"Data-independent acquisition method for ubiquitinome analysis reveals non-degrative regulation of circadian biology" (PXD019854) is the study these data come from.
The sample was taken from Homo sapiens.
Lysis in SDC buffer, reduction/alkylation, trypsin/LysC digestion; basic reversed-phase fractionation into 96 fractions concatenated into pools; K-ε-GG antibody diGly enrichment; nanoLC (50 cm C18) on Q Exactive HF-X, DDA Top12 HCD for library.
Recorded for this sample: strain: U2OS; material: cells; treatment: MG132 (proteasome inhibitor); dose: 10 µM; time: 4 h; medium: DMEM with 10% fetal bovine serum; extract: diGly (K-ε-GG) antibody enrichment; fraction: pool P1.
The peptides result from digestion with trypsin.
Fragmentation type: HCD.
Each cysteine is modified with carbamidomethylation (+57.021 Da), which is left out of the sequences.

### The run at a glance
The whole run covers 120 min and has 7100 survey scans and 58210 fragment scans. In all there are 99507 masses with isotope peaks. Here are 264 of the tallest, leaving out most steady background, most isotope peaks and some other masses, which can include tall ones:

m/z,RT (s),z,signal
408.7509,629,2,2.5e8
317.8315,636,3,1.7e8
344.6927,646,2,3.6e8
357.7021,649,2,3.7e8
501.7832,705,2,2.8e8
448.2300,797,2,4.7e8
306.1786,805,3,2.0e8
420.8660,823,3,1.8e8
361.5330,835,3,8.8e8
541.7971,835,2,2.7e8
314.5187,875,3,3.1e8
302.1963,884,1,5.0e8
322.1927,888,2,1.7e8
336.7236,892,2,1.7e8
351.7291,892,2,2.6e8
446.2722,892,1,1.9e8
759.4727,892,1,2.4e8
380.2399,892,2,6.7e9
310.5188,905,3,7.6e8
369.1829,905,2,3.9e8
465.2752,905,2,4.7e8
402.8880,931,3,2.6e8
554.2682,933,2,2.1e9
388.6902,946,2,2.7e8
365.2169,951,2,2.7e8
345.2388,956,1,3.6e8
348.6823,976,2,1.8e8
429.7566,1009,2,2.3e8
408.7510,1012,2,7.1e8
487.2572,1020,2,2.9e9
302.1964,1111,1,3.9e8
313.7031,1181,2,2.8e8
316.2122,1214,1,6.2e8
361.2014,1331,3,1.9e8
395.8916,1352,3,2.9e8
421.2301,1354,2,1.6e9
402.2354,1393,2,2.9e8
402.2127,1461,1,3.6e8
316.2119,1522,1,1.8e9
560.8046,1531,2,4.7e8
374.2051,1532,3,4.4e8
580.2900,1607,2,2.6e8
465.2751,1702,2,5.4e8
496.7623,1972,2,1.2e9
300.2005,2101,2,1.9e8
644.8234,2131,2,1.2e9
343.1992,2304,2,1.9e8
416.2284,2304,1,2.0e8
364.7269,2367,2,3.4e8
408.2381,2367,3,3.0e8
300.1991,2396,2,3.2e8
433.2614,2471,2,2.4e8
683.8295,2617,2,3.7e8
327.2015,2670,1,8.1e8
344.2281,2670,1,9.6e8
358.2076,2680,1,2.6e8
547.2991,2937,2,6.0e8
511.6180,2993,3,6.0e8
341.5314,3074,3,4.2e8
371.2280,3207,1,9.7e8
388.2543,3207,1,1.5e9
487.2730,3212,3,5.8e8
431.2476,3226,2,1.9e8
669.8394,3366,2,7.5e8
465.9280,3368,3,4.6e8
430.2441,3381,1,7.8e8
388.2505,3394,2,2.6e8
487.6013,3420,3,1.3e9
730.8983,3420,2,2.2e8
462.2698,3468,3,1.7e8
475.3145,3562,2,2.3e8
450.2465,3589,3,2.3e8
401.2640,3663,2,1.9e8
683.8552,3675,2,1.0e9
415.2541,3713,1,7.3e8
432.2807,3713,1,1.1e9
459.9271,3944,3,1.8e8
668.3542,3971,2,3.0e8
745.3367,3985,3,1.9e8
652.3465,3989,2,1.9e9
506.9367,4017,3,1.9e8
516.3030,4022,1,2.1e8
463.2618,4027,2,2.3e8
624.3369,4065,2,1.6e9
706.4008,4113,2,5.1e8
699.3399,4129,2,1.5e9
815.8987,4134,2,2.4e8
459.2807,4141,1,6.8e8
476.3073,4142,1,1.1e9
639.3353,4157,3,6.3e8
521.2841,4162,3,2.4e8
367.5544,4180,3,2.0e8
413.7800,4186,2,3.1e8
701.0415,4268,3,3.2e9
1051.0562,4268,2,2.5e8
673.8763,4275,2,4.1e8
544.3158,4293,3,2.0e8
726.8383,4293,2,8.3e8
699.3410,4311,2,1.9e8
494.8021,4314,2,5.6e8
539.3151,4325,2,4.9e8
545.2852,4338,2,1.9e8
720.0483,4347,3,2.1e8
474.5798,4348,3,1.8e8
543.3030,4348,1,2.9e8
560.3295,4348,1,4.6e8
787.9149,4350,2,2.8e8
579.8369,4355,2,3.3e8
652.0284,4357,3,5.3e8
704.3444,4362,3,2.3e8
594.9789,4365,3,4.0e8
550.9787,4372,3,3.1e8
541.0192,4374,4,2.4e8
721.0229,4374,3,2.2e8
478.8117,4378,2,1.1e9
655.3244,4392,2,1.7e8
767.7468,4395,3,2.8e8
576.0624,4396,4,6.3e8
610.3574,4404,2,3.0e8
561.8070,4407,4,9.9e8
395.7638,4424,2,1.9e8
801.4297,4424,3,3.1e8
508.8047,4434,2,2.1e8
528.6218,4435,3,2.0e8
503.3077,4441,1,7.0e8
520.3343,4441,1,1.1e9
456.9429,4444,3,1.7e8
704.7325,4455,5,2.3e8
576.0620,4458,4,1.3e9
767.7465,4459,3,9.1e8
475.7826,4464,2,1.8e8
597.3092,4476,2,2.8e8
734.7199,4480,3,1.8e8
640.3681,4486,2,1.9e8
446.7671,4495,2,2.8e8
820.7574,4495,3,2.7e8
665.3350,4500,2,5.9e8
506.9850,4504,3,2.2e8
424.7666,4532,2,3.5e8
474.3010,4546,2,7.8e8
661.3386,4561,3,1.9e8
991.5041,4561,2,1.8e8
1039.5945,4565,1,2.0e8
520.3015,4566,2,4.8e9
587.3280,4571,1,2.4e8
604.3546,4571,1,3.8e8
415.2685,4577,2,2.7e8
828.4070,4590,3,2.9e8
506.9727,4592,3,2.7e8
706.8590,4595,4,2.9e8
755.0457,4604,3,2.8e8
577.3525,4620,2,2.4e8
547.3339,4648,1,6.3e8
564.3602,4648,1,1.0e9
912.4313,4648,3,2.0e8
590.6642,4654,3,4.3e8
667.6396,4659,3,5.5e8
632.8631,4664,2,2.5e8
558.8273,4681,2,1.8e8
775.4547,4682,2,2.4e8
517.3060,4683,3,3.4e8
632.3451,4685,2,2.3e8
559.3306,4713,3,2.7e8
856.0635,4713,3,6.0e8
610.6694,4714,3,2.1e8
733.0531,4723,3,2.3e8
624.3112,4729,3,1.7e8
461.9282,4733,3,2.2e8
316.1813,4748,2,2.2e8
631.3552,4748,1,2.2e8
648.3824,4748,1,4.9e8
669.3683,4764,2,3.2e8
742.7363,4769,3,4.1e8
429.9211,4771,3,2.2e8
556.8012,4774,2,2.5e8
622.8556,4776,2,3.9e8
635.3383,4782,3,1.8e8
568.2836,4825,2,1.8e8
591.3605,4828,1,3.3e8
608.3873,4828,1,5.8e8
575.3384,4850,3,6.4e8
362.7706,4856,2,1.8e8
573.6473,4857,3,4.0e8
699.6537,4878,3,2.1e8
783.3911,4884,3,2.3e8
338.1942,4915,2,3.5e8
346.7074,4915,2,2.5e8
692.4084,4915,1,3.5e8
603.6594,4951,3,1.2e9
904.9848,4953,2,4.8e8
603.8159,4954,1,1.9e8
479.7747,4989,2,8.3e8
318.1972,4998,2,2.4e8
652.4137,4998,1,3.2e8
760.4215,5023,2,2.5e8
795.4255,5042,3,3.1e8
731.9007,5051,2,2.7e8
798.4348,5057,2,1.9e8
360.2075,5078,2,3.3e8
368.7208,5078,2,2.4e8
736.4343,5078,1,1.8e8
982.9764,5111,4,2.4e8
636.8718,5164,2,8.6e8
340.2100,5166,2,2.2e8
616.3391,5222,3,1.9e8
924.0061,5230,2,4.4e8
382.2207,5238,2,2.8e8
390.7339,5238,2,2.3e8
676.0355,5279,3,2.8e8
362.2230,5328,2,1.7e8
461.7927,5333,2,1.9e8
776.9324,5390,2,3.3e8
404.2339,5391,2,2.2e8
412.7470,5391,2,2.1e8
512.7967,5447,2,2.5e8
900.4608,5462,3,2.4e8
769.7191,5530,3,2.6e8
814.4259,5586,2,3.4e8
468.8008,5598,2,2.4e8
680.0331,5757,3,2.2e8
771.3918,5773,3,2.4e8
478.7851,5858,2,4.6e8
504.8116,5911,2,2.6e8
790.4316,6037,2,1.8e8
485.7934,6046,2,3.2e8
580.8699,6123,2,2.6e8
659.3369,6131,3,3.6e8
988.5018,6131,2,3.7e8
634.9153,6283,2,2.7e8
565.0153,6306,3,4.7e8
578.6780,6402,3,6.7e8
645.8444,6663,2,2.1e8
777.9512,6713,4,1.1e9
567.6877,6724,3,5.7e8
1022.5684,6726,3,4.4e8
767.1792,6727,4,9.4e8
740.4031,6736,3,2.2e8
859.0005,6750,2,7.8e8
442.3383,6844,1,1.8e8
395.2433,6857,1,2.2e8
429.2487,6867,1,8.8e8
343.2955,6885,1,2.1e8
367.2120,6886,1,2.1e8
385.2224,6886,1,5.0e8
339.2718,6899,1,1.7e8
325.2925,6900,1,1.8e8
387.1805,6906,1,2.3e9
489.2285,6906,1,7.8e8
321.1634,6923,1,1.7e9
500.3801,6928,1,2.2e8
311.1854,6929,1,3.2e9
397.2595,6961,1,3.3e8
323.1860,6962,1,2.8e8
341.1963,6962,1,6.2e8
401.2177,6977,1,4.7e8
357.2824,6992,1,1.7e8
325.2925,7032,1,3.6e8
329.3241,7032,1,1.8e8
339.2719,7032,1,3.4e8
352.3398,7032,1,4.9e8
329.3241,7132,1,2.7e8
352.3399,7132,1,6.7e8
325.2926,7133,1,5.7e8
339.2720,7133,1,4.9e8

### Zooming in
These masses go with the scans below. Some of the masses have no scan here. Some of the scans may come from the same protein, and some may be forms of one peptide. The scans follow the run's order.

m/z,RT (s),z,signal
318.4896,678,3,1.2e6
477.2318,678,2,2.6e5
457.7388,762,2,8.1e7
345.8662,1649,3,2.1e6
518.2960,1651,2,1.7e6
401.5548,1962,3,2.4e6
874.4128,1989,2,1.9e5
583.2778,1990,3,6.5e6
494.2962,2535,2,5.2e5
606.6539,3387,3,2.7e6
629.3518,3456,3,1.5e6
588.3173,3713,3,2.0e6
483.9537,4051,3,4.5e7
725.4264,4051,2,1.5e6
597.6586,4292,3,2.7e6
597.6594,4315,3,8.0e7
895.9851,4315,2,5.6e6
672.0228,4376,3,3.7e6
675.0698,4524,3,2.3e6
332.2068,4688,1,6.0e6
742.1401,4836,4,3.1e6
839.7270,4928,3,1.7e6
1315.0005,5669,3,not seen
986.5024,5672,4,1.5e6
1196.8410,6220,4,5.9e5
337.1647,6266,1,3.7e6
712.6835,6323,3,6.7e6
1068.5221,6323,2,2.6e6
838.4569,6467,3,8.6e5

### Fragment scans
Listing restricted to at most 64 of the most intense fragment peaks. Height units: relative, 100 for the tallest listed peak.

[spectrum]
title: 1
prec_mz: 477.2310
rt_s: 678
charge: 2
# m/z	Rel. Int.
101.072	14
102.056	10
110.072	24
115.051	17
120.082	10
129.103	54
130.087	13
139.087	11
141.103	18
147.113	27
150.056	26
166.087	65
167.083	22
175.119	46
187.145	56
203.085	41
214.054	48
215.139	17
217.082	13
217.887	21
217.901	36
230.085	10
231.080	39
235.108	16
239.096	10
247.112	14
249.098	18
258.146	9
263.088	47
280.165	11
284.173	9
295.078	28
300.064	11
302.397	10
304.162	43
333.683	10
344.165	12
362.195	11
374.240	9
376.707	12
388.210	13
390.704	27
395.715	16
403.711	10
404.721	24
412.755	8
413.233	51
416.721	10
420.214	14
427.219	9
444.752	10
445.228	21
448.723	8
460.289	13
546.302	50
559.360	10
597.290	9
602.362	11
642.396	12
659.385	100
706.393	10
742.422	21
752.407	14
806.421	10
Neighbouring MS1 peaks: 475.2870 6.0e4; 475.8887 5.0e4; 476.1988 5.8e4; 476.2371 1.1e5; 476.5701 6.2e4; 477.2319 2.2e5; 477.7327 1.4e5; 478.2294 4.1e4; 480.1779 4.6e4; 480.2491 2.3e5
Peak annotations:
ion	m/z
y1	175.119
y2	304.162
y5	659.385
y6	806.421
y6^2	403.711
b2	295.078
y6-CH4SO	742.422
b2-CH4SO	231.080
imm(Q)	101.072
imm(E)	102.056
Possible identities:
1. M[Oxidation]M[Oxidation]VQKER [0.95]
Protein: Multifunctional protein CAD (CAD, P27708)

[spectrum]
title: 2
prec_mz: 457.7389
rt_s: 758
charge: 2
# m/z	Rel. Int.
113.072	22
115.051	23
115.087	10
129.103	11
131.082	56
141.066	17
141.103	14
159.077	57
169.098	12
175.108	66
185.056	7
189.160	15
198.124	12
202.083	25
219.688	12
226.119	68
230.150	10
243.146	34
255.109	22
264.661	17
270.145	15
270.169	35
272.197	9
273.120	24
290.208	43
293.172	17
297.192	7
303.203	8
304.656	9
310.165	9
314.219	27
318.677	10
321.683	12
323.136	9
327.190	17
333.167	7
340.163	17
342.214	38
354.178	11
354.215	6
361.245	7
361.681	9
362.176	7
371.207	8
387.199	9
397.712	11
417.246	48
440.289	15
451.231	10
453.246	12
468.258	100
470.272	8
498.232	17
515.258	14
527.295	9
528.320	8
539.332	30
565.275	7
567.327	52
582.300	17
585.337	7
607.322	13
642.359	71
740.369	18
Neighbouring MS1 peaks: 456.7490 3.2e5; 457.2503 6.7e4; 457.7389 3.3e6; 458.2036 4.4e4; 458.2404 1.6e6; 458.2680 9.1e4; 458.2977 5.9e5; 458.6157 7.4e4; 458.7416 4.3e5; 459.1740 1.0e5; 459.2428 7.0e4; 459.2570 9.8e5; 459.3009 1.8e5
Peak annotations:
ion	m/z
y2	175.108
y3	417.246
y5	642.359
y5^2	321.683
b2	159.077
b3	273.120
b5	498.232
b6	740.369
y4-H2O	527.295
b2-H2O	141.066
b3-H2O	255.109
b6-H2O^2	361.681
b6-NH3^2	362.176
a2	131.082
int(NPQ)	340.163
int(PQK[GG])	468.258
int(QK[GG]V)	470.272
int(PQK[GG]V)	567.327
int(NPQK[GG])	582.300
Possible identities:
1. ASNPQK[GG]VG [0.98]
Protein: RNA-binding protein Nova-2 (NOVA2, Q9UNW9)

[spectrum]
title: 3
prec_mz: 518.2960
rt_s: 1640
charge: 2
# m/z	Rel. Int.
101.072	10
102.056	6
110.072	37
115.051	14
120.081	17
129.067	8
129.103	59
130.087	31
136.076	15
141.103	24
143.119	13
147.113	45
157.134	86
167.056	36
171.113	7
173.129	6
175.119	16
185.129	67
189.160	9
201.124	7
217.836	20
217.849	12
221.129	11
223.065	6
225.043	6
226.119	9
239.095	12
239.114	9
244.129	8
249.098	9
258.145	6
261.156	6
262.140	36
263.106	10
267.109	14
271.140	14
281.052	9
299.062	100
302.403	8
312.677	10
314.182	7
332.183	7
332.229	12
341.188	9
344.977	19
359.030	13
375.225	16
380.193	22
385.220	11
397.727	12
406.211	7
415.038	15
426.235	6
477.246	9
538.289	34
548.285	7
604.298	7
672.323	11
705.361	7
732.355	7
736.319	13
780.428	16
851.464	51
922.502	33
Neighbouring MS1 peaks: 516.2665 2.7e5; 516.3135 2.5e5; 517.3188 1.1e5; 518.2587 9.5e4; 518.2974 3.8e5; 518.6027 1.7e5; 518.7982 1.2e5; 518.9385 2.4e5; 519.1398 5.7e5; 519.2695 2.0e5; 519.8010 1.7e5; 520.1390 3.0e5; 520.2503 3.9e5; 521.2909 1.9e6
Peak annotations:
ion	m/z
y1	147.113
y2	262.140
y3	375.225
y4	538.289
y5	780.428
y6	851.464
y6^2	426.235
y7	922.502
b2	185.129
y1-H2O	129.103
y1-NH3	130.087
y2-H2O	244.129
a2	157.134
int(AAK[GG])	385.220
int(AK[GG]Y)	477.246
int(AAK[GG]Y)	548.285
imm(Y)	136.076
Possible identities:
1. LAAK[GG]YLDK [0.99]
Protein: Golgi-associated PDZ and coiled-coil motif-containing protein (GOPC, Q9HD26)

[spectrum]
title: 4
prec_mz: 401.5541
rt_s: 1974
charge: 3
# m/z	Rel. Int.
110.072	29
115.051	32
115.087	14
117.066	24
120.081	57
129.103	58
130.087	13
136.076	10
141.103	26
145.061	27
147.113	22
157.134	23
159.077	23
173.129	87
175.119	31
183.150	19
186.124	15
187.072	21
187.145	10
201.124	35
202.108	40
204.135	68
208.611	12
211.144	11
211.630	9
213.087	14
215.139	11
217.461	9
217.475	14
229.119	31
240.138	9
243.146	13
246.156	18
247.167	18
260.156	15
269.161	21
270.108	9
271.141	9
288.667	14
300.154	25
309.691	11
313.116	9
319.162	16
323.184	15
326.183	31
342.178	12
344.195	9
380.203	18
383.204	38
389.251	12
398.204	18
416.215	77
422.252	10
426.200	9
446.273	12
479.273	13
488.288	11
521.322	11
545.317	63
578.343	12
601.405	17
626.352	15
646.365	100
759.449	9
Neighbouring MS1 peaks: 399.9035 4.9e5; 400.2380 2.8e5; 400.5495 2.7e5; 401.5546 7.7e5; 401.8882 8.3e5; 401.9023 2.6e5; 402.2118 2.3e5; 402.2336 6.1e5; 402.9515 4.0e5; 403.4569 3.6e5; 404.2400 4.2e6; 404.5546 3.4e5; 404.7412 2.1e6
Peak annotations:
ion	m/z
y1	175.119
y2	246.156
y4	545.317
y5	646.365
y6	759.449
b2	145.061
b5-H2O	426.200
a2	117.066
int(IDA)	300.154
Possible identities:
1. GSIDAITGK[GG]AR [0.99]
Protein: Plexin-D1 (PLXND1, Q9Y4D7)

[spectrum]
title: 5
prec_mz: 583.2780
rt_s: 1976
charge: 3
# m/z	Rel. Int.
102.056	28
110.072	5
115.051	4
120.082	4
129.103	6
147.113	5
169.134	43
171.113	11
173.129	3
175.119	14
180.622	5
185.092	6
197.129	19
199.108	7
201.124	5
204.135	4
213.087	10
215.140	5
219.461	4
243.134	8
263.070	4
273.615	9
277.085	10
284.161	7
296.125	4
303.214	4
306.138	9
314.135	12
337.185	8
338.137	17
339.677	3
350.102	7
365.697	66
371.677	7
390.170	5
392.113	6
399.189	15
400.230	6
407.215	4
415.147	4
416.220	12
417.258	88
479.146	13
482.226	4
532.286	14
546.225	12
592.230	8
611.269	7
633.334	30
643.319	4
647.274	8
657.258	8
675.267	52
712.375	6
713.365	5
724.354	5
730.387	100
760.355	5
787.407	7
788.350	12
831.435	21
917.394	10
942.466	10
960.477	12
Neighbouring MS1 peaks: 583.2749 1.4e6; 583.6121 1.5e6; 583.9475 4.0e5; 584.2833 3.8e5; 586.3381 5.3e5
Peak annotations:
ion	m/z
y1	175.119
y2	417.258
y3	532.286
y4	633.334
y5	730.387
y5^2	365.697
y6	831.435
y6^2	416.220
y7	960.477
b2	197.129
b3	284.161
b4	399.189
b5	546.225
b6	675.267
b7	788.350
b8	917.394
y2-NH3	400.230
y5-H2O	712.375
y5-NH3	713.365
y6-H2O^2	407.215
y7-H2O	942.466
b5-CH4SO	482.226
b6-CH4SO	611.269
b6-H2O	657.258
b7-CH4SO	724.354
a2	169.134
a6	647.274
a7	760.355
int(TP-CO)	171.113
int(TP)	199.108
int(EL-CO)	215.140
int(EL)	243.134
int(DM[Oxidation])	263.070
int(M[Oxidation]E)	277.085
int(PTD-H2O)	296.125
int(PTD)	314.135
int(SDM[Oxidation])	350.102
int(M[Oxidation]EL)	390.170
int(DM[Oxidation]E)	392.113
int(SDM[Oxidation]E)	479.146
imm(E)	102.056
Possible identities:
1. PVSDM[Oxidation]ELETPTDK[GG]R [0.99]
Protein: Multifunctional protein CAD (CAD, P27708)

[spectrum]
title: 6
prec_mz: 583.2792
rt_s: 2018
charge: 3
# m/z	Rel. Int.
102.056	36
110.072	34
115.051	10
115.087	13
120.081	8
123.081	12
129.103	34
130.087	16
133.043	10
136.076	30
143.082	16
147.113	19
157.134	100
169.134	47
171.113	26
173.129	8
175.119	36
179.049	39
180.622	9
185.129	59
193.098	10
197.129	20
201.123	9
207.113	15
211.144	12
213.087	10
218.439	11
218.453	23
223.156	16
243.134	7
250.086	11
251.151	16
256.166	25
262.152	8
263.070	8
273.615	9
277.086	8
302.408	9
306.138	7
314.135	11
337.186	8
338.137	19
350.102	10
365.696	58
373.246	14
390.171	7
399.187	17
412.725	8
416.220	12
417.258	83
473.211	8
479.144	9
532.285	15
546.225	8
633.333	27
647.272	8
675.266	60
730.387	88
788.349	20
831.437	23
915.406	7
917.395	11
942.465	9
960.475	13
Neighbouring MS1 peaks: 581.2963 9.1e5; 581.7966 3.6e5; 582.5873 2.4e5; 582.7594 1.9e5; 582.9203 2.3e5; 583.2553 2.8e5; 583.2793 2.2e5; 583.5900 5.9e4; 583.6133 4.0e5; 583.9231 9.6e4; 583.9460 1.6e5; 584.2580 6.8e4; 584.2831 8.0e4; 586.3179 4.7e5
The same precursor as scan 5. The peaks in common include scan 5's y2, y3, y4, y5, y5^2, y6, y6^2 and y7.
Peak annotations:
ion	m/z
y1	175.119
y2	417.258
y3	532.285
y4	633.333
y5	730.387
y5^2	365.696
y6	831.437
y6^2	416.220
y7	960.475
b2	197.129
b4	399.187
b5	546.225
b6	675.266
b7	788.349
b8	917.395
y7-H2O	942.465
a2	169.134
a3	256.166
a6	647.272
int(EL)	243.134
int(DM[Oxidation])	263.070
int(M[Oxidation]E)	277.086
int(PTD)	314.135
int(SDM[Oxidation])	350.102
int(M[Oxidation]EL)	390.171
int(SDM[Oxidation]E)	479.144
imm(E)	102.056
Possible identities:
1. PVSDM[Oxidation]ELETPTDK[GG]R [0.99]
Protein: Multifunctional protein CAD (CAD, P27708)

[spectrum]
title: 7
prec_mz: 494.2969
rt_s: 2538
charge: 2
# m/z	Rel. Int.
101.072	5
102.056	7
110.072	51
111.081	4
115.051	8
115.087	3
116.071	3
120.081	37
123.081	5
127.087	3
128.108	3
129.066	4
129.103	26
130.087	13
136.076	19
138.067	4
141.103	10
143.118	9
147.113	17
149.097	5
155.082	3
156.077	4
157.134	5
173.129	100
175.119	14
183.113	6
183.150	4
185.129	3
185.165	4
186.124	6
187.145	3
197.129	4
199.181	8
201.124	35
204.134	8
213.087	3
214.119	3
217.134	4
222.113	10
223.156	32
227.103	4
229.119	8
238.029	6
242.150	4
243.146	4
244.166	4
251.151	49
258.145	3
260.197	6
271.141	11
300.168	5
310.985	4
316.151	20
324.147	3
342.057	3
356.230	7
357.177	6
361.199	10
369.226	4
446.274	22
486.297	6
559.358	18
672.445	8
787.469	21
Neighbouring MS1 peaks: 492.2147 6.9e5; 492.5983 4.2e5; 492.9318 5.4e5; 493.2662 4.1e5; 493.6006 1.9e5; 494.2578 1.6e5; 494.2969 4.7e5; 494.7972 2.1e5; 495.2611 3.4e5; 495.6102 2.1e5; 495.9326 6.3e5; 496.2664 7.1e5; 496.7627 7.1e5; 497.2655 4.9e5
Peak annotations:
ion	m/z
y1	147.113
y2	204.134
y3	446.274
y4	559.358
y5	672.445
y6	787.469
b2	201.124
b3	316.151
y1-H2O	129.103
y1-NH3	130.087
y2-H2O	186.124
b2-H2O	183.113
a2	173.129
Possible identities:
1. SLDILK[GG]GK [0.95]
Protein: Multifunctional protein CAD (CAD, P27708)

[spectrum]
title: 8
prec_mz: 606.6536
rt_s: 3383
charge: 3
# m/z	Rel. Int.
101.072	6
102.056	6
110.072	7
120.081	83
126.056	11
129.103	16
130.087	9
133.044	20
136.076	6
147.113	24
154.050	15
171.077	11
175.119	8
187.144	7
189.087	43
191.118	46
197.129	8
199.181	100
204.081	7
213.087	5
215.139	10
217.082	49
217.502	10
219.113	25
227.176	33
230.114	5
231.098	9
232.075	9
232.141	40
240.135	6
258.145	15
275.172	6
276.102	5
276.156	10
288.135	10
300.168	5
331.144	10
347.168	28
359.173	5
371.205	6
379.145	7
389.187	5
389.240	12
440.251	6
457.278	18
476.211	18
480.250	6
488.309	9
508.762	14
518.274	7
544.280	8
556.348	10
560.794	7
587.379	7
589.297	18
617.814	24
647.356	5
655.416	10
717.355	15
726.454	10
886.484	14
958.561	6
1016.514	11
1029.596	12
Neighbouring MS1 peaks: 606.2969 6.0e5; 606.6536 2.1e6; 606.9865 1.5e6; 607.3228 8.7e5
Peak annotations:
ion	m/z
y1	147.113
y2	276.156
y3	389.240
y4	488.309
y5	587.379
y7	958.561
y8	1029.596
b2	217.082
y1-H2O	129.103
y1-NH3	130.087
y2-H2O	258.145
a2	189.087
imm(Q)	101.072
imm(E)	102.056
Possible identities:
1. SELTETQAEK[GG]VVLEK [0.99]
Protein: Golgi-associated PDZ and coiled-coil motif-containing protein (GOPC, Q9HD26)

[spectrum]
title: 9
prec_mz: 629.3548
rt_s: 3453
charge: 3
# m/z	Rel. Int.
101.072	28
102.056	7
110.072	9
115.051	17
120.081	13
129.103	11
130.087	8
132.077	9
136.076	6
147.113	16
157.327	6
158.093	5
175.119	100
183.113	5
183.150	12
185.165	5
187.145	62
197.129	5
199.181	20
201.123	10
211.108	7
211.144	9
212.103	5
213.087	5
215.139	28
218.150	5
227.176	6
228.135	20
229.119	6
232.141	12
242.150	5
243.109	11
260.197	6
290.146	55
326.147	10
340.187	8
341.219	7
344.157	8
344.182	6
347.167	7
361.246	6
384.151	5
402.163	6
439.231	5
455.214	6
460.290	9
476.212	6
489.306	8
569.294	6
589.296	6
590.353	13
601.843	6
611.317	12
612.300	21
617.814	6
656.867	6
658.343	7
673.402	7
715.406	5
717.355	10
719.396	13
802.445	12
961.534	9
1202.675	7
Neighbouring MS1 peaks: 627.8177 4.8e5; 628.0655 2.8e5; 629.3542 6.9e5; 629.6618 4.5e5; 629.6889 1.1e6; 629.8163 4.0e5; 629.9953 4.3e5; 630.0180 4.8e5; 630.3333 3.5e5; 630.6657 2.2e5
Peak annotations:
ion	m/z
y1	147.113
y2	260.197
y3	361.246
y5	489.306
y6	590.353
y7	719.396
y8	961.534
y10	1202.675
y10^2	601.843
y12^2	715.406
b2	115.051
b3	243.109
b4	344.157
y1-H2O	129.103
y1-NH3	130.087
y11-H2O^2	656.867
b4-H2O	326.147
b5-H2O	439.231
imm(Q)	101.072
imm(E)	102.056
Possible identities:
1. GGQTIVQLQK[GG]ETGATIK [0.90]
Protein: RNA-binding protein Nova-2 (NOVA2, Q9UNW9) (or a close relative)

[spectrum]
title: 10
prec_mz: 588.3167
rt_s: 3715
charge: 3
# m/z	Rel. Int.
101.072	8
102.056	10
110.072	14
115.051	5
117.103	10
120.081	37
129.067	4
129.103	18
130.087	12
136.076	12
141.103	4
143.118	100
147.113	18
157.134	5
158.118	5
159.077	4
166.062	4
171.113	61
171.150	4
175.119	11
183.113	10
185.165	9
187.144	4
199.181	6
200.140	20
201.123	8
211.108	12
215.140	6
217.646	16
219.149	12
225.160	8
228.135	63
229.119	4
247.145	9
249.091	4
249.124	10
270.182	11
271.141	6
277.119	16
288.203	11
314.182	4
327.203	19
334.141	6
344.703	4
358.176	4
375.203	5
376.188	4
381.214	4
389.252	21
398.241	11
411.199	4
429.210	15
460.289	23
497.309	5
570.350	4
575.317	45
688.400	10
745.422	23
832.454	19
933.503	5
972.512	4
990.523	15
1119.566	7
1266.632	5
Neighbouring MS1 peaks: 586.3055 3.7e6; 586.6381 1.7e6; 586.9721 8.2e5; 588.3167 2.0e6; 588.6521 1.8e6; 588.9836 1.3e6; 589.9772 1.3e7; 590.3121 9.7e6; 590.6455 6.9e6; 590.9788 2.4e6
Peak annotations:
ion	m/z
y1	147.113
y2	389.252
y3	460.289
y4	575.317
y5	688.400
y5^2	344.703
y6	745.422
y7	832.454
y8	933.503
y9	990.523
y10	1119.566
y11	1266.632
b2	171.113
b3	270.182
b4	398.241
b5	497.309
y1-H2O	129.103
y1-NH3	130.087
y9-H2O	972.512
b4-NH3	381.214
a2	143.118
int(GT)	159.077
int(VQ-CO)	200.140
int(ID-CO)	201.123
int(VF-CO)	219.149
int(VQ)	228.135
int(ID)	229.119
int(VF)	247.145
int(FE-CO)	249.124
int(FE)	277.119
int(AK[GG])	314.182
int(VVQ)	327.203
int(FEG)	334.141
int(VFE-H2O)	358.176
int(QVF)	375.203
int(VFE)	376.188
int(DAK[GG])	429.210
imm(Q)	101.072
imm(E)	102.056
imm(F)	120.081
Possible identities:
1. AVVQVFEGTSGIDAK[GG]K [0.99]
Protein: V-type proton ATPase subunit B, brain isoform (ATP6V1B2, P21281)

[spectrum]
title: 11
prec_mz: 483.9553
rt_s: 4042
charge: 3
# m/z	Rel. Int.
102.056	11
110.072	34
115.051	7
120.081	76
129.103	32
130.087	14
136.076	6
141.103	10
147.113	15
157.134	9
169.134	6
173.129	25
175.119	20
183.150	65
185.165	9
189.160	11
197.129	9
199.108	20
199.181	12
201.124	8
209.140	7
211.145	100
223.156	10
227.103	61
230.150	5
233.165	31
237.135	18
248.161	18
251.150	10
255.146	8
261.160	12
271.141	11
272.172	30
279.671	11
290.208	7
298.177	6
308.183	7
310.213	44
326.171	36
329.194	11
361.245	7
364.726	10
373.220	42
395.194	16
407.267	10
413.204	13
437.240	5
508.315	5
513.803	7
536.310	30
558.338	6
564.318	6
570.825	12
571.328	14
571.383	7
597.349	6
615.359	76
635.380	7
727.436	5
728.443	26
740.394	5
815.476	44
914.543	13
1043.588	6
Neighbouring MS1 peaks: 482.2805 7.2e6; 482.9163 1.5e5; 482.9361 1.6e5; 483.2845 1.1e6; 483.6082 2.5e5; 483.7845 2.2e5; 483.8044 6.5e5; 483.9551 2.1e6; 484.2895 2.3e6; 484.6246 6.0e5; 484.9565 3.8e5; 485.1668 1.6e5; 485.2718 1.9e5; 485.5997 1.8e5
Peak annotations:
ion	m/z
y1	175.119
y2	272.172
y3	373.220
y4	615.359
y4^2	308.183
y5	728.443
y5^2	364.726
y6	815.476
y7	914.543
y8	1043.588
y9^2	570.825
b2	211.145
b3	310.213
b4	407.267
b5	536.310
b6	635.380
y2-NH3	255.146
y4-H2O	597.349
a2	183.150
a5	508.315
int(VP-CO)	169.134
int(SI-CO)	173.129
int(VP)	197.129
int(TP)	199.108
int(SI)	201.124
int(PE)	227.103
int(VPE)	326.171
int(PEVS)	413.204
imm(E)	102.056
y9^2 isotope	571.328
Possible identities:
1. PLVPEVSIK[GG]TPR [0.99]
Protein: Multifunctional protein CAD (CAD, P27708)

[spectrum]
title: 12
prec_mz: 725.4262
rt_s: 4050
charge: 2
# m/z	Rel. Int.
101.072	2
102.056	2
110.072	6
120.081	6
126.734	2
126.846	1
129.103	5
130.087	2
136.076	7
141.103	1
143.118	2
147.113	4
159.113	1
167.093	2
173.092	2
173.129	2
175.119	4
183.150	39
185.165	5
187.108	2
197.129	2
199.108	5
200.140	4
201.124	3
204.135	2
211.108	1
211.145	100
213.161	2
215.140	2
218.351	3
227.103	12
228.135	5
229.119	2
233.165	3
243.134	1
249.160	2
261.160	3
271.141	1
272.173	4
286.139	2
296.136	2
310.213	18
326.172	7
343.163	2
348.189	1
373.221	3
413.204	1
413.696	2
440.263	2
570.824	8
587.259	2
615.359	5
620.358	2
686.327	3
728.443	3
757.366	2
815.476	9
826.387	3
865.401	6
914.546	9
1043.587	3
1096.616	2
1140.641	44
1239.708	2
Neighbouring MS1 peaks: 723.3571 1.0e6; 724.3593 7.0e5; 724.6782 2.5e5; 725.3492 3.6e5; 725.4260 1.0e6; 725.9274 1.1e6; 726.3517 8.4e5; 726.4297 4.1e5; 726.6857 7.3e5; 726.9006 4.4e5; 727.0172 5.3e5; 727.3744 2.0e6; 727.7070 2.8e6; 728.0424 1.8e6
The same neutral mass as scan 11, in a different charge state and at about the same time. Recurring here: that scan's y2, y3, y4, y5, y6, y7, y8 and y9^2.
Peak annotations:
ion	m/z
y1	175.119
y2	272.173
y3	373.221
y4	615.359
y5	728.443
y6	815.476
y7	914.546
y8	1043.587
y9	1140.641
y9^2	570.824
y10	1239.708
y10^2	620.358
b2	211.145
b3	310.213
a2	183.150
int(VS-CO)	159.113
int(SI-CO)	173.129
int(LV-CO)	185.165
int(VS)	187.108
int(VP)	197.129
int(TP)	199.108
int(SI)	201.124
int(EV-H2O)	211.108
int(LV)	213.161
int(PE)	227.103
int(EV)	229.119
int(VPE)	326.172
int(PEVS)	413.204
imm(E)	102.056
Possible identities:
1. PLVPEVSIK[GG]TPR [0.99]
Protein: Multifunctional protein CAD (CAD, P27708)

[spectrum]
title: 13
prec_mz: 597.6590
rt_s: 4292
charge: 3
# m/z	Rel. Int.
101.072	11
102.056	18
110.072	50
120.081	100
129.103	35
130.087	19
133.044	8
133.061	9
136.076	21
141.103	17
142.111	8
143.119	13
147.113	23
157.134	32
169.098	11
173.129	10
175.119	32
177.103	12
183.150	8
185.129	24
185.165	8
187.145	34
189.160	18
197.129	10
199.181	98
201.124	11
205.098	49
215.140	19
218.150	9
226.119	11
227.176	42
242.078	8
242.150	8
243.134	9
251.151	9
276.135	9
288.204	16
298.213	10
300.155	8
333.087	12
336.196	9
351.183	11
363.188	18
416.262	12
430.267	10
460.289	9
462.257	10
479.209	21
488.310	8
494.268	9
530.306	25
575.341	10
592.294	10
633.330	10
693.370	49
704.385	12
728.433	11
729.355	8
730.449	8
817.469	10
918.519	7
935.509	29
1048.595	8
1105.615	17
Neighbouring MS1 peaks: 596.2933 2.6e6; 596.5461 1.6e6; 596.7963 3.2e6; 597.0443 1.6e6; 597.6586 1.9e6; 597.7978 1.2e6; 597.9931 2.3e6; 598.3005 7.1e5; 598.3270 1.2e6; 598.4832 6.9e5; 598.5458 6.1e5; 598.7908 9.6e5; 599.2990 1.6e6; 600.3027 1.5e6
Peak annotations:
ion	m/z
y1	175.119
y2	288.204
y3	416.262
y4	530.306
y5	693.370
y6	935.509
y7	1048.595
y8	1105.615
y9^2	633.330
b2	227.176
b3	298.213
a2	199.181
int(ALD)	300.155
int(DCG)	333.087
imm(Q)	101.072
imm(C(cam))	133.044
imm(Y)	136.076
Possible identities:
1. ILALDCGLK[GG]YNQIR [0.99]
Protein: Multifunctional protein CAD (CAD, P27708)

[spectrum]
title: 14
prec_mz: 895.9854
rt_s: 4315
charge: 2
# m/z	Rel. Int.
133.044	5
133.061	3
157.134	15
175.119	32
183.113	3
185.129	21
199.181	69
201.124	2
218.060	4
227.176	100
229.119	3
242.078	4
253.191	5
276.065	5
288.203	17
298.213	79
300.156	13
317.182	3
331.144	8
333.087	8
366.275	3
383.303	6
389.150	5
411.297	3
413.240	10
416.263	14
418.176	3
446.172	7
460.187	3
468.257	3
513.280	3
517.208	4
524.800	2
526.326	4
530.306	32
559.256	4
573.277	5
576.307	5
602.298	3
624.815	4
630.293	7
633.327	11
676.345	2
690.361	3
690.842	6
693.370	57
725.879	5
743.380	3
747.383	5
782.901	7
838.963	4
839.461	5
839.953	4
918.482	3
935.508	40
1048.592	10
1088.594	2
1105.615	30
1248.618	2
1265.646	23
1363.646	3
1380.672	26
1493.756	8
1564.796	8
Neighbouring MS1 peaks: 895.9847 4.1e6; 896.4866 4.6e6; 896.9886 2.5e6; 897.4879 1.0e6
Same neutral mass as scan 13, in a different charge state and at about the same time. Recurring here: that scan's y2, y3, y4, y5, y6, y7, y8 and y9^2.
Peak annotations:
ion	m/z
y1	175.119
y2	288.203
y3	416.263
y4	530.306
y5	693.370
y6	935.508
y7	1048.592
y7^2	524.800
y8	1105.615
y9	1265.646
y9^2	633.327
y10	1380.672
y10^2	690.842
y11	1493.756
y11^2	747.383
y12	1564.796
y12^2	782.901
b2	227.176
b3	298.213
b4	411.297
b5	526.326
b7	743.380
y4-NH3	513.280
y5-NH3	676.345
y6-NH3	918.482
y8-NH3	1088.594
y9-NH3	1248.618
y9-NH3^2	624.815
y10-NH3	1363.646
a2	199.181
a4	383.303
int(LA-CO)	157.134
int(LA)	185.129
int(LD-CO)	201.124
int(CG)	218.060
int(LD)	229.119
int(DC)	276.065
int(ALD)	300.156
int(CGL)	331.144
int(DCG)	333.087
int(LDC)	389.150
int(LALD)	413.240
int(LDCG)	446.172
int(ALDC)	460.187
imm(C(cam))	133.044
Possible identities:
1. ILALDCGLK[GG]YNQIR [0.99]
Protein: Multifunctional protein CAD (CAD, P27708)

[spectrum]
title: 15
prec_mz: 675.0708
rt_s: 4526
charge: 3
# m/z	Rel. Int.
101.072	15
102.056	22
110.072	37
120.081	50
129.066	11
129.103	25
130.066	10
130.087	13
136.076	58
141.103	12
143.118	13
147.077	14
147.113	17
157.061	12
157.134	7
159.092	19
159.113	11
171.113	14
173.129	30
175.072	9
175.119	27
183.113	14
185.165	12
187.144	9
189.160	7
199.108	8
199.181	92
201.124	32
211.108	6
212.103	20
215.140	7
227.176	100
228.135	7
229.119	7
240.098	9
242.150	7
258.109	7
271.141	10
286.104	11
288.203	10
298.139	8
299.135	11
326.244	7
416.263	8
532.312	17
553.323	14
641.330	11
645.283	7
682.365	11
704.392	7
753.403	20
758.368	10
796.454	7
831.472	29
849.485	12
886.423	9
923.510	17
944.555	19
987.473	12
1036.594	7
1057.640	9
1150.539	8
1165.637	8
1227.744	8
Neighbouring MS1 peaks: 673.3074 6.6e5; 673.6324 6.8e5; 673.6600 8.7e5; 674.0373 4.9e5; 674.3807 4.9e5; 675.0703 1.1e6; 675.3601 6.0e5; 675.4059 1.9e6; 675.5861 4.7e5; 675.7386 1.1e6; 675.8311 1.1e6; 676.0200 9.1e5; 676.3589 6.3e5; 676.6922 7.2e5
Peak annotations:
ion	m/z
y1	147.113
y6	532.312
y8	831.472
y9	944.555
y10	1057.640
y12	1227.744
y17^2	849.485
b2	227.176
b3	326.244
b8	796.454
y1-H2O	129.103
y1-NH3	130.087
y4-NH3^2	201.124
a2	199.181
int(AGL)	242.150
int(PNS)	299.135
Possible identities:
1. LIVPNSTAGLIIGK[GG]GGATVK [0.55]
2. IIVPNSTAGLIIGK[GG]GGATVK [0.30]
Leucine and isoleucine cannot be told apart here.
Protein: RNA-binding protein Nova-2 (NOVA2, Q9UNW9) (or a close relative)
Apparently also in the isolation window: SLYTQLCFYR [z=2] - y1 175.119, y4 645.283, y5 758.368, y6 886.423, y7 987.473, y8 1150.539

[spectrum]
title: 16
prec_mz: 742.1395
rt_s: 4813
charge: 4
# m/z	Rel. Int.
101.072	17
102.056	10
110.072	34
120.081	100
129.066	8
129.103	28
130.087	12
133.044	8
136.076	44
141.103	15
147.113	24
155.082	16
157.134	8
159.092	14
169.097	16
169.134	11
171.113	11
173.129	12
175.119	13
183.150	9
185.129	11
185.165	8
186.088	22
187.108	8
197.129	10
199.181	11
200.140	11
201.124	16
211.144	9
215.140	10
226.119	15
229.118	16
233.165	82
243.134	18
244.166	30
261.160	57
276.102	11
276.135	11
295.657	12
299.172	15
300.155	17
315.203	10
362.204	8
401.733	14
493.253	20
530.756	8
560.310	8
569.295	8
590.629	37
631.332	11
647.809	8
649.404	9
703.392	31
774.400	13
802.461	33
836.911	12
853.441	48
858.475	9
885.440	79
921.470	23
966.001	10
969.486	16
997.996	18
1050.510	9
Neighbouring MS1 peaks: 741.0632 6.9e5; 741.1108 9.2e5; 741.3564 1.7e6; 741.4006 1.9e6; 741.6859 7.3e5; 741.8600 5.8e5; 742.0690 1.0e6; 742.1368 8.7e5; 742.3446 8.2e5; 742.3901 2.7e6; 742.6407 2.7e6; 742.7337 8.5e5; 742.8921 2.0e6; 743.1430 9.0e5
Peak annotations:
ion	m/z
y1	147.113
y3	362.204
y13^2	836.911
y14^2	885.440
y14^3	590.629
y16^2	969.486
y17^2	997.996
b2	261.160
b5	560.310
b8	858.475
y1-H2O	129.103
y1-NH3	130.087
y14-CH4SO^2	853.441
y17-CH4SO^2	966.001
a2	233.165
int(GPA)	226.119
int(LGQ)	299.172
int(VEA)	300.155
int(PPLK[GG]V)	649.404
imm(Q)	101.072
imm(E)	102.056
imm(H)	110.072
imm(F)	120.081
imm(C(cam))	133.044
Possible identities:
1. LFVEALGQIGPAPPLK[GG]VHVDCM[Oxidation]TSQK [0.90]
Protein: Multifunctional protein CAD (CAD, P27708)

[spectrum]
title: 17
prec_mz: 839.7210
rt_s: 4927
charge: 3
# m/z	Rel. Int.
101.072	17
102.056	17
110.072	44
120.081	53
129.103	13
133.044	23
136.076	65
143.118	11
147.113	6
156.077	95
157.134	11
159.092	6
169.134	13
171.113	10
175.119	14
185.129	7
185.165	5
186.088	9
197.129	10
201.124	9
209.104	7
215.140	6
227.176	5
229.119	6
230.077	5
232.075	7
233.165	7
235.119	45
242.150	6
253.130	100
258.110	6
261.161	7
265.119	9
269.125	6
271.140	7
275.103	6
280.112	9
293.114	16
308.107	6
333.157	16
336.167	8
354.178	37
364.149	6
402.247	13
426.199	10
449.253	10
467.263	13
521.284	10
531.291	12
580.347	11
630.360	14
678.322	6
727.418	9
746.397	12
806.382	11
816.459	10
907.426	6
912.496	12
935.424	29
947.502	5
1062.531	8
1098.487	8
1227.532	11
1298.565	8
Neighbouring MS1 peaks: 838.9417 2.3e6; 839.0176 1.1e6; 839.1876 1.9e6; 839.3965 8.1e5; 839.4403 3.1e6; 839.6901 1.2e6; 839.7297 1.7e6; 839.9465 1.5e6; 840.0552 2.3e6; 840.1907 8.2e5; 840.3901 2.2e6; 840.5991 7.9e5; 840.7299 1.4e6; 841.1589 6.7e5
Peak annotations:
ion	m/z
y1	156.077
y2	253.130
y3	354.178
y4	467.263
y5	580.347
y6	727.418
y8	912.496
b6	678.322
b7	806.382
b8	935.424
b9	1098.487
b10	1227.532
b11	1298.565
y2-H2O	235.119
y3-H2O	336.167
y4-H2O	449.253
y9-H2O^2	521.284
b2-NH3	269.125
a1	102.056
a8	907.426
int(GQ)	186.088
int(LT-H2O)	197.129
int(LT)	215.140
int(IL)	227.176
int(AC)	232.075
int(FI-CO)	233.165
int(QE)	258.110
int(FI)	261.161
int(EY-CO)	265.119
int(EY-H2O)	275.103
int(CF-CO)	280.112
int(EY)	293.114
int(CF)	308.107
int(FGQ)	333.157
int(YEA)	364.149
imm(Q)	101.072
imm(H)	110.072
imm(F)	120.081
imm(C(cam))	133.044
imm(Y)	136.076
Possible identities:
1. ERFGSTQEYEACFGQFILTPH [0.99]
Protein: Multifunctional protein CAD (CAD, P27708)

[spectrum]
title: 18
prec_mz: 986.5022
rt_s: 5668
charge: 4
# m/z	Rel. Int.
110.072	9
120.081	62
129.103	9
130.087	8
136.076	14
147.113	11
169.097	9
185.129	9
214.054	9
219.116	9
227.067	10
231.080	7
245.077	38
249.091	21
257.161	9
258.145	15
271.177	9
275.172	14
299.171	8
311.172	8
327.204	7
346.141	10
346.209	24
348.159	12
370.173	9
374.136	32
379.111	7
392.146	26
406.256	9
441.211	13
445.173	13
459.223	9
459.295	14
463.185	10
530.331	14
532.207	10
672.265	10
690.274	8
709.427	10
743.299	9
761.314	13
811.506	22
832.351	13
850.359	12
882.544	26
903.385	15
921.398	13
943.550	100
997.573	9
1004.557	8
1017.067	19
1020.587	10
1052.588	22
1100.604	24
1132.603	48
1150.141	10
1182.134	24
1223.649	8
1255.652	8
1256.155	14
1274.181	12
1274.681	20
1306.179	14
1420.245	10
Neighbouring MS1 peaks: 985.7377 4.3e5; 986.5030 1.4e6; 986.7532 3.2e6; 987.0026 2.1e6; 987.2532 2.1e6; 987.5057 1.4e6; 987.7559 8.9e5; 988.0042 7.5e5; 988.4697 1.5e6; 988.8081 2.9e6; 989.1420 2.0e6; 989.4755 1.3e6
Peak annotations:
ion	m/z
y1	147.113
y2	275.172
y3	346.209
y4	459.295
y5	530.331
y8	811.506
y8^2	406.256
y9	882.544
y10	997.573
y14^2	709.427
y18^2	943.550
y19^2	1017.067
y20^2	1052.588
y21^2	1132.603
y22^2	1182.134
y23^2	1255.652
y24^2	1306.179
b2	245.077
b3	392.146
b4	463.185
b9	850.359
b10	921.398
y1-H2O	129.103
y1-NH3	130.087
y2-H2O	257.161
y2-NH3	258.145
y20-CH4SO^2	1020.587
y21-CH4SO^2	1100.604
y22-CH4SO^2	1150.141
y23-CH4SO^2	1223.649
y24-CH4SO^2	1274.181
b2-H2O	227.067
b3-H2O	374.136
b4-H2O	445.173
b5-H2O	532.207
b7-H2O	690.274
b8-H2O	761.314
b9-H2O	832.351
b10-H2O	903.385
int(AP)	169.097
int(AL)	185.129
int(FA)	219.116
int(TM[Oxidation]-H2O)	231.080
int(TM[Oxidation])	249.091
int(LAGG)	299.171
int(AAAL)	327.204
int(TM[Oxidation]V)	348.159
int(CAM[Oxidation])	379.111
imm(F)	120.081
y23^2 isotope	1256.155
y24-CH4SO^2 isotope	1274.681
Possible identities:
1. EDFASGTAAALAGGITM[Oxidation]VCAM[Oxidation]PNTRPPIIDAPALALAQK [0.99]
Protein: Multifunctional protein CAD (CAD, P27708)

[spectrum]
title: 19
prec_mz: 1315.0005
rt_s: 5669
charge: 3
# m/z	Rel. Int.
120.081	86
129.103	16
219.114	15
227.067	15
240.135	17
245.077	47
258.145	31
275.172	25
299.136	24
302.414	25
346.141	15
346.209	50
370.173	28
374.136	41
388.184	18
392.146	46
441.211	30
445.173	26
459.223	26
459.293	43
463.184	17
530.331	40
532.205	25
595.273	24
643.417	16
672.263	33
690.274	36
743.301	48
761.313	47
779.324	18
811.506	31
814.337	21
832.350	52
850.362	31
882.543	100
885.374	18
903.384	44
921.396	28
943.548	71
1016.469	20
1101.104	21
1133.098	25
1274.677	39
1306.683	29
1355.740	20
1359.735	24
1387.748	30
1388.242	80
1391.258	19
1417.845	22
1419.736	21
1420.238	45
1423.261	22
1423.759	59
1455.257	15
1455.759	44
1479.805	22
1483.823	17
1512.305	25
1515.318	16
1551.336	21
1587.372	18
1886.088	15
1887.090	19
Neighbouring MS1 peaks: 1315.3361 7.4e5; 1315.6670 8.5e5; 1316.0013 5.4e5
Same neutral mass as scan 18, at another charge and at about the same time. The peaks in common include that scan's b10, y2, y3, y4, y5, y8, y9 and y18^2.
Peak annotations:
ion	m/z
y2	275.172
y3	346.209
y4	459.293
y5	530.331
y6	643.417
y8	811.506
y9	882.543
y14	1417.845
y18	1886.088
y18^2	943.548
y27^2	1419.736
y28^2	1455.257
b2	245.077
b3	392.146
b4	463.184
b8	779.324
b9	850.362
b10	921.396
y1-H2O	129.103
y2-NH3	258.145
y27-CH4SO^2	1387.748
y28-CH4SO^2	1423.261
b2-H2O	227.067
b3-H2O	374.136
b4-H2O	445.173
b5-H2O	532.205
b7-H2O	690.274
b8-H2O	761.313
b9-H2O	832.350
b10-H2O	903.384
b11-H2O	1016.469
int(FA)	219.114
int(APA)	240.135
imm(F)	120.081
y27-CH4SO^2 isotope	1388.242
y27^2 isotope	1420.238
y28-CH4SO^2 isotope	1423.759
y28^2 isotope	1455.759
y18 isotope	1887.090
Possible identities:
1. EDFASGTAAALAGGITM[Oxidation]VCAM[Oxidation]PNTRPPIIDAPALALAQK [0.90]
Protein: Multifunctional protein CAD (CAD, P27708)

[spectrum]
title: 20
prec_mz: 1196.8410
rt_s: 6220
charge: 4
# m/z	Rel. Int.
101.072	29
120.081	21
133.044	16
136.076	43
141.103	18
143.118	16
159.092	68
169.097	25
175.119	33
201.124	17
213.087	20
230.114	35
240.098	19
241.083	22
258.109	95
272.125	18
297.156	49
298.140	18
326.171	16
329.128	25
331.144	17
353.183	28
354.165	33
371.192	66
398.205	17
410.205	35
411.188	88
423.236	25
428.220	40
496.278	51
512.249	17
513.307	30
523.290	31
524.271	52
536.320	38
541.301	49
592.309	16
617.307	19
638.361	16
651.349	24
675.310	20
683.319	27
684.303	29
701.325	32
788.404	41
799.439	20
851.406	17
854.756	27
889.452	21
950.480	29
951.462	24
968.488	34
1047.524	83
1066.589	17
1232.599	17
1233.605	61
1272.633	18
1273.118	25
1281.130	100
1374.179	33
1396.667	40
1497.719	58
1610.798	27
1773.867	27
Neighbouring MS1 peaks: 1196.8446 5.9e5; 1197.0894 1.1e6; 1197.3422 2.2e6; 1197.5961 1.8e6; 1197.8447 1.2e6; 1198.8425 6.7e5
Peak annotations:
ion	m/z
y1	175.119
y3	423.236
y4	536.320
y5	651.349
y6	788.404
y7	889.452
y7^3	297.156
y9	1047.524
y9^2	524.271
y10	1233.605
y10^2	617.307
y11	1396.667
y12	1497.719
y13	1610.798
y14	1773.867
y20^2	1232.599
y21^2	1281.130
y22^2	1374.179
b2	258.109
b3	371.192
b4	428.220
b5	541.301
b6	701.325
b9	968.488
b2-H2O	240.098
b2-NH3	241.083
b3-H2O	353.183
b3-NH3	354.165
b4-H2O	410.205
b4-NH3	411.188
b5-H2O	523.290
b6-H2O	683.319
b6-NH3	684.303
b8-H2O	851.406
b9-H2O	950.480
b9-NH3	951.462
a1	101.072
a2	230.114
a5	513.307
int(PA-CO)	141.103
int(PA)	169.097
int(TV)	201.124
int(AAE)	272.125
int(CPA)	329.128
int(GIC)	331.144
int(PAQT)	398.205
int(PAQTN)	512.249
int(PAVK[GG]Q)	638.361
int(PAQTNY)	675.310
imm(F)	120.081
imm(C(cam))	133.044
imm(Y)	136.076
imm(W)	159.092
Possible identities:
1. QELGICPAVK[GG]QIDTVAAEWPAQTNYLYLTYWGTTHDLTFR [0.99]
Protein: Multifunctional protein CAD (CAD, P27708)

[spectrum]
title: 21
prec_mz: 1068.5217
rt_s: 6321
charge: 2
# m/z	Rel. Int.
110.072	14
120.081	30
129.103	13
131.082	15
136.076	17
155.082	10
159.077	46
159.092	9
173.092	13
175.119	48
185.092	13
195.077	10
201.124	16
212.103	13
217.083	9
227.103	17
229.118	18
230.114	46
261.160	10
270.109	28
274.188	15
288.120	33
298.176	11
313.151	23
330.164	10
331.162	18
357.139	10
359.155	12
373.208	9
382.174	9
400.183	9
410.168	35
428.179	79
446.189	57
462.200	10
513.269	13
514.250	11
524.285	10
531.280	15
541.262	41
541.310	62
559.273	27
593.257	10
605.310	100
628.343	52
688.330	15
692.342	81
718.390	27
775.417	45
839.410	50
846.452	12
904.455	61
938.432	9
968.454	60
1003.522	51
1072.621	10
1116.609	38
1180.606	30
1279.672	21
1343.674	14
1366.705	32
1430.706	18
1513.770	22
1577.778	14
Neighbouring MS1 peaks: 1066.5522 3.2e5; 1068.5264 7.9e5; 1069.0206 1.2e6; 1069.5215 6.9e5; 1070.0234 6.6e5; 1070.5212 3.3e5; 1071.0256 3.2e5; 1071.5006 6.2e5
Peak annotations:
ion	m/z
y1	175.119
y2	274.188
y5	605.310
y6	692.342
y7	839.410
y8	968.454
y10	1180.606
y11	1343.674
y12	1430.706
y13	1577.778
b2	159.077
b3	230.114
b4	331.162
b5	446.189
b6	559.273
y5-CH4SO	541.310
y6-CH4SO	628.343
y7-CH4SO	775.417
y8-CH4SO	904.455
y9-CH4SO	1003.522
y10-CH4SO	1116.609
y11-CH4SO	1279.672
y12-CH4SO	1366.705
y13-CH4SO	1513.770
b3-H2O	212.103
b4-H2O	313.151
b5-H2O	428.179
b6-H2O	541.262
b7-H2O	688.330
b9-H2O	938.432
a2	131.082
a6	531.280
int(AT-H2O)	155.082
int(AT)	173.092
int(SP)	185.092
int(DI-CO)	201.124
int(TD)	217.083
int(DI)	229.118
int(IF)	261.160
int(ATD-H2O)	270.109
int(ATD)	288.120
int(TDI)	330.164
int(AATD)	359.155
imm(F)	120.081
imm(Y)	136.076
Possible identities:
1. SAATDIFSYLVEFSPSM[Oxidation]VR [0.99]
Protein: Serine/threonine-protein phosphatase 4 regulatory subunit 3B (PPP4R3B, Q5MIZ7)

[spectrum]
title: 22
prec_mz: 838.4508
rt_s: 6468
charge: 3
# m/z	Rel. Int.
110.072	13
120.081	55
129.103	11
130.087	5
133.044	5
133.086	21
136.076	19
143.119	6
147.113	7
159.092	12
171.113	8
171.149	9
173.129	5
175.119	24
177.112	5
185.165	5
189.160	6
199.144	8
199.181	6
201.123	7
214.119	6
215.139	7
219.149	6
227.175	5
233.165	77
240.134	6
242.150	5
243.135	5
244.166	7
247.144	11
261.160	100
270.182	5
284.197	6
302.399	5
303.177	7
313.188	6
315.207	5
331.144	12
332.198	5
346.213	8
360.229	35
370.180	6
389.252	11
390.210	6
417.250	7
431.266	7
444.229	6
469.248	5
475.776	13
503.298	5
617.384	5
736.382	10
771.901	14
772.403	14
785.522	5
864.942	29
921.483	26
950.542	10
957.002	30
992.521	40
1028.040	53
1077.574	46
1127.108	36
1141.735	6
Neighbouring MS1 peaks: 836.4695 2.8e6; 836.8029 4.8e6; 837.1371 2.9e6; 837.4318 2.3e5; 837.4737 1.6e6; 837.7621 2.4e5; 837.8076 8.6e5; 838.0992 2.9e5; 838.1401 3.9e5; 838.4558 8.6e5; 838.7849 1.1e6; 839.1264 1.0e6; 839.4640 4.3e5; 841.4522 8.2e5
Peak annotations:
ion	m/z
y1	175.119
y3	389.252
y7	950.542
y7^2	475.776
y12^2	736.382
y13^2	771.901
y14^2	864.942
y15^2	921.483
y16^2	957.002
y17^2	992.521
y18^2	1028.040
y19^2	1077.574
y20^2	1127.108
b2	261.160
b3	360.229
a2	233.165
int(VA-CO)	143.119
int(VA)	171.113
int(VV-CO)	171.149
int(VV)	199.144
int(AAA)	214.119
int(LT)	215.139
int(FV-CO)	219.149
int(VAA)	242.150
int(EL)	243.135
int(FV)	247.144
int(VVA)	270.182
int(VAAA)	313.188
int(FVV)	346.213
int(FVVA)	417.250
imm(F)	120.081
imm(Y)	136.076
imm(W)	159.092
y13^2 isotope	772.403
Possible identities:
1. IFVVAAALWAGYSVDRLYELTR [0.90]
Protein: Multifunctional protein CAD (CAD, P27708)

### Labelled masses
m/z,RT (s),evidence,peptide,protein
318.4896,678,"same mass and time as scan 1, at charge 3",M[Oxidation]M[Oxidation]VQKER,CAD
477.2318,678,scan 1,M[Oxidation]M[Oxidation]VQKER,CAD
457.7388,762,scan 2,ASNPQK[GG]VG,NOVA2
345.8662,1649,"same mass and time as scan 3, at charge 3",LAAK[GG]YLDK,GOPC
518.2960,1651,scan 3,LAAK[GG]YLDK,GOPC
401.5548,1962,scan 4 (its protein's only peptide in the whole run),GSIDAITGK[GG]AR,PLXND1 (rests on one peptide)
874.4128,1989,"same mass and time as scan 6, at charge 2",PVSDM[Oxidation]ELETPTDK[GG]R,CAD
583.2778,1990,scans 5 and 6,PVSDM[Oxidation]ELETPTDK[GG]R,CAD
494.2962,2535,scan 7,SLDILK[GG]GK,CAD
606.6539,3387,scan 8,SELTETQAEK[GG]VVLEK,GOPC
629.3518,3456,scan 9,GGQTIVQLQK[GG]ETGATIK,NOVA2 (or a close relative)
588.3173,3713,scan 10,AVVQVFEGTSGIDAK[GG]K,ATP6V1B2
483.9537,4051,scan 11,PLVPEVSIK[GG]TPR,CAD
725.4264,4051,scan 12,PLVPEVSIK[GG]TPR,CAD
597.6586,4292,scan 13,ILALDCGLK[GG]YNQIR,CAD
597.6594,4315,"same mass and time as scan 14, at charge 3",ILALDCGLK[GG]YNQIR,CAD
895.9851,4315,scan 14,ILALDCGLK[GG]YNQIR,CAD
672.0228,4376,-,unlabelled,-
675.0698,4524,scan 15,LIVPNSTAGLIIGK[GG]GGATVK (I or L uncertain),NOVA2 (or a close relative)
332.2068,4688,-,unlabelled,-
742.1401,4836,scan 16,LFVEALGQIGPAPPLK[GG]VHVDCM[Oxidation]TSQK,CAD
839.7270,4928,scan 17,ERFGSTQEYEACFGQFILTPH,CAD
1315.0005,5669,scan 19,EDFASGTAAALAGGITM[Oxidation]VCAM[Oxidation]PNTRPPIIDAPALALAQK,CAD
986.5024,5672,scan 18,EDFASGTAAALAGGITM[Oxidation]VCAM[Oxidation]PNTRPPIIDAPALALAQK,CAD
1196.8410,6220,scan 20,QELGICPAVK[GG]QIDTVAAEWPAQTNYLYLTYWGTTHDLTFR,CAD
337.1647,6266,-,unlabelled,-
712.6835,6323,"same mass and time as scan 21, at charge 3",SAATDIFSYLVEFSPSM[Oxidation]VR,PPP4R3B
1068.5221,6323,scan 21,SAATDIFSYLVEFSPSM[Oxidation]VR,PPP4R3B
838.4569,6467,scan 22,IFVVAAALWAGYSVDRLYELTR,CAD

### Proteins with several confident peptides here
- Scans 1, 5, 6, 7, 11, 12, 13, 14, 16, 17, 18, 19, 20 and 22: 10 peptides of Multifunctional protein CAD (CAD, P27708). These scans cover residues 157-168, 178-191, 796-831, 892-931, 1435-1460, 1483-1521, 1949-1963 and 2150-2170 of its 2225 residues.
- Scans 2, 9 and 15: 3 peptides of RNA-binding protein Nova-2 (NOVA2, Q9UNW9). These scans cover residues 51-67, 135-154 and 485-492 of its 492 residues. 2 of the peptides could also come from a close relative.
- Scans 3 and 8: 2 peptides of Golgi-associated PDZ and coiled-coil motif-containing protein (GOPC, Q9HD26). These scans cover residues 103-117 and 205-212 of its 462 residues.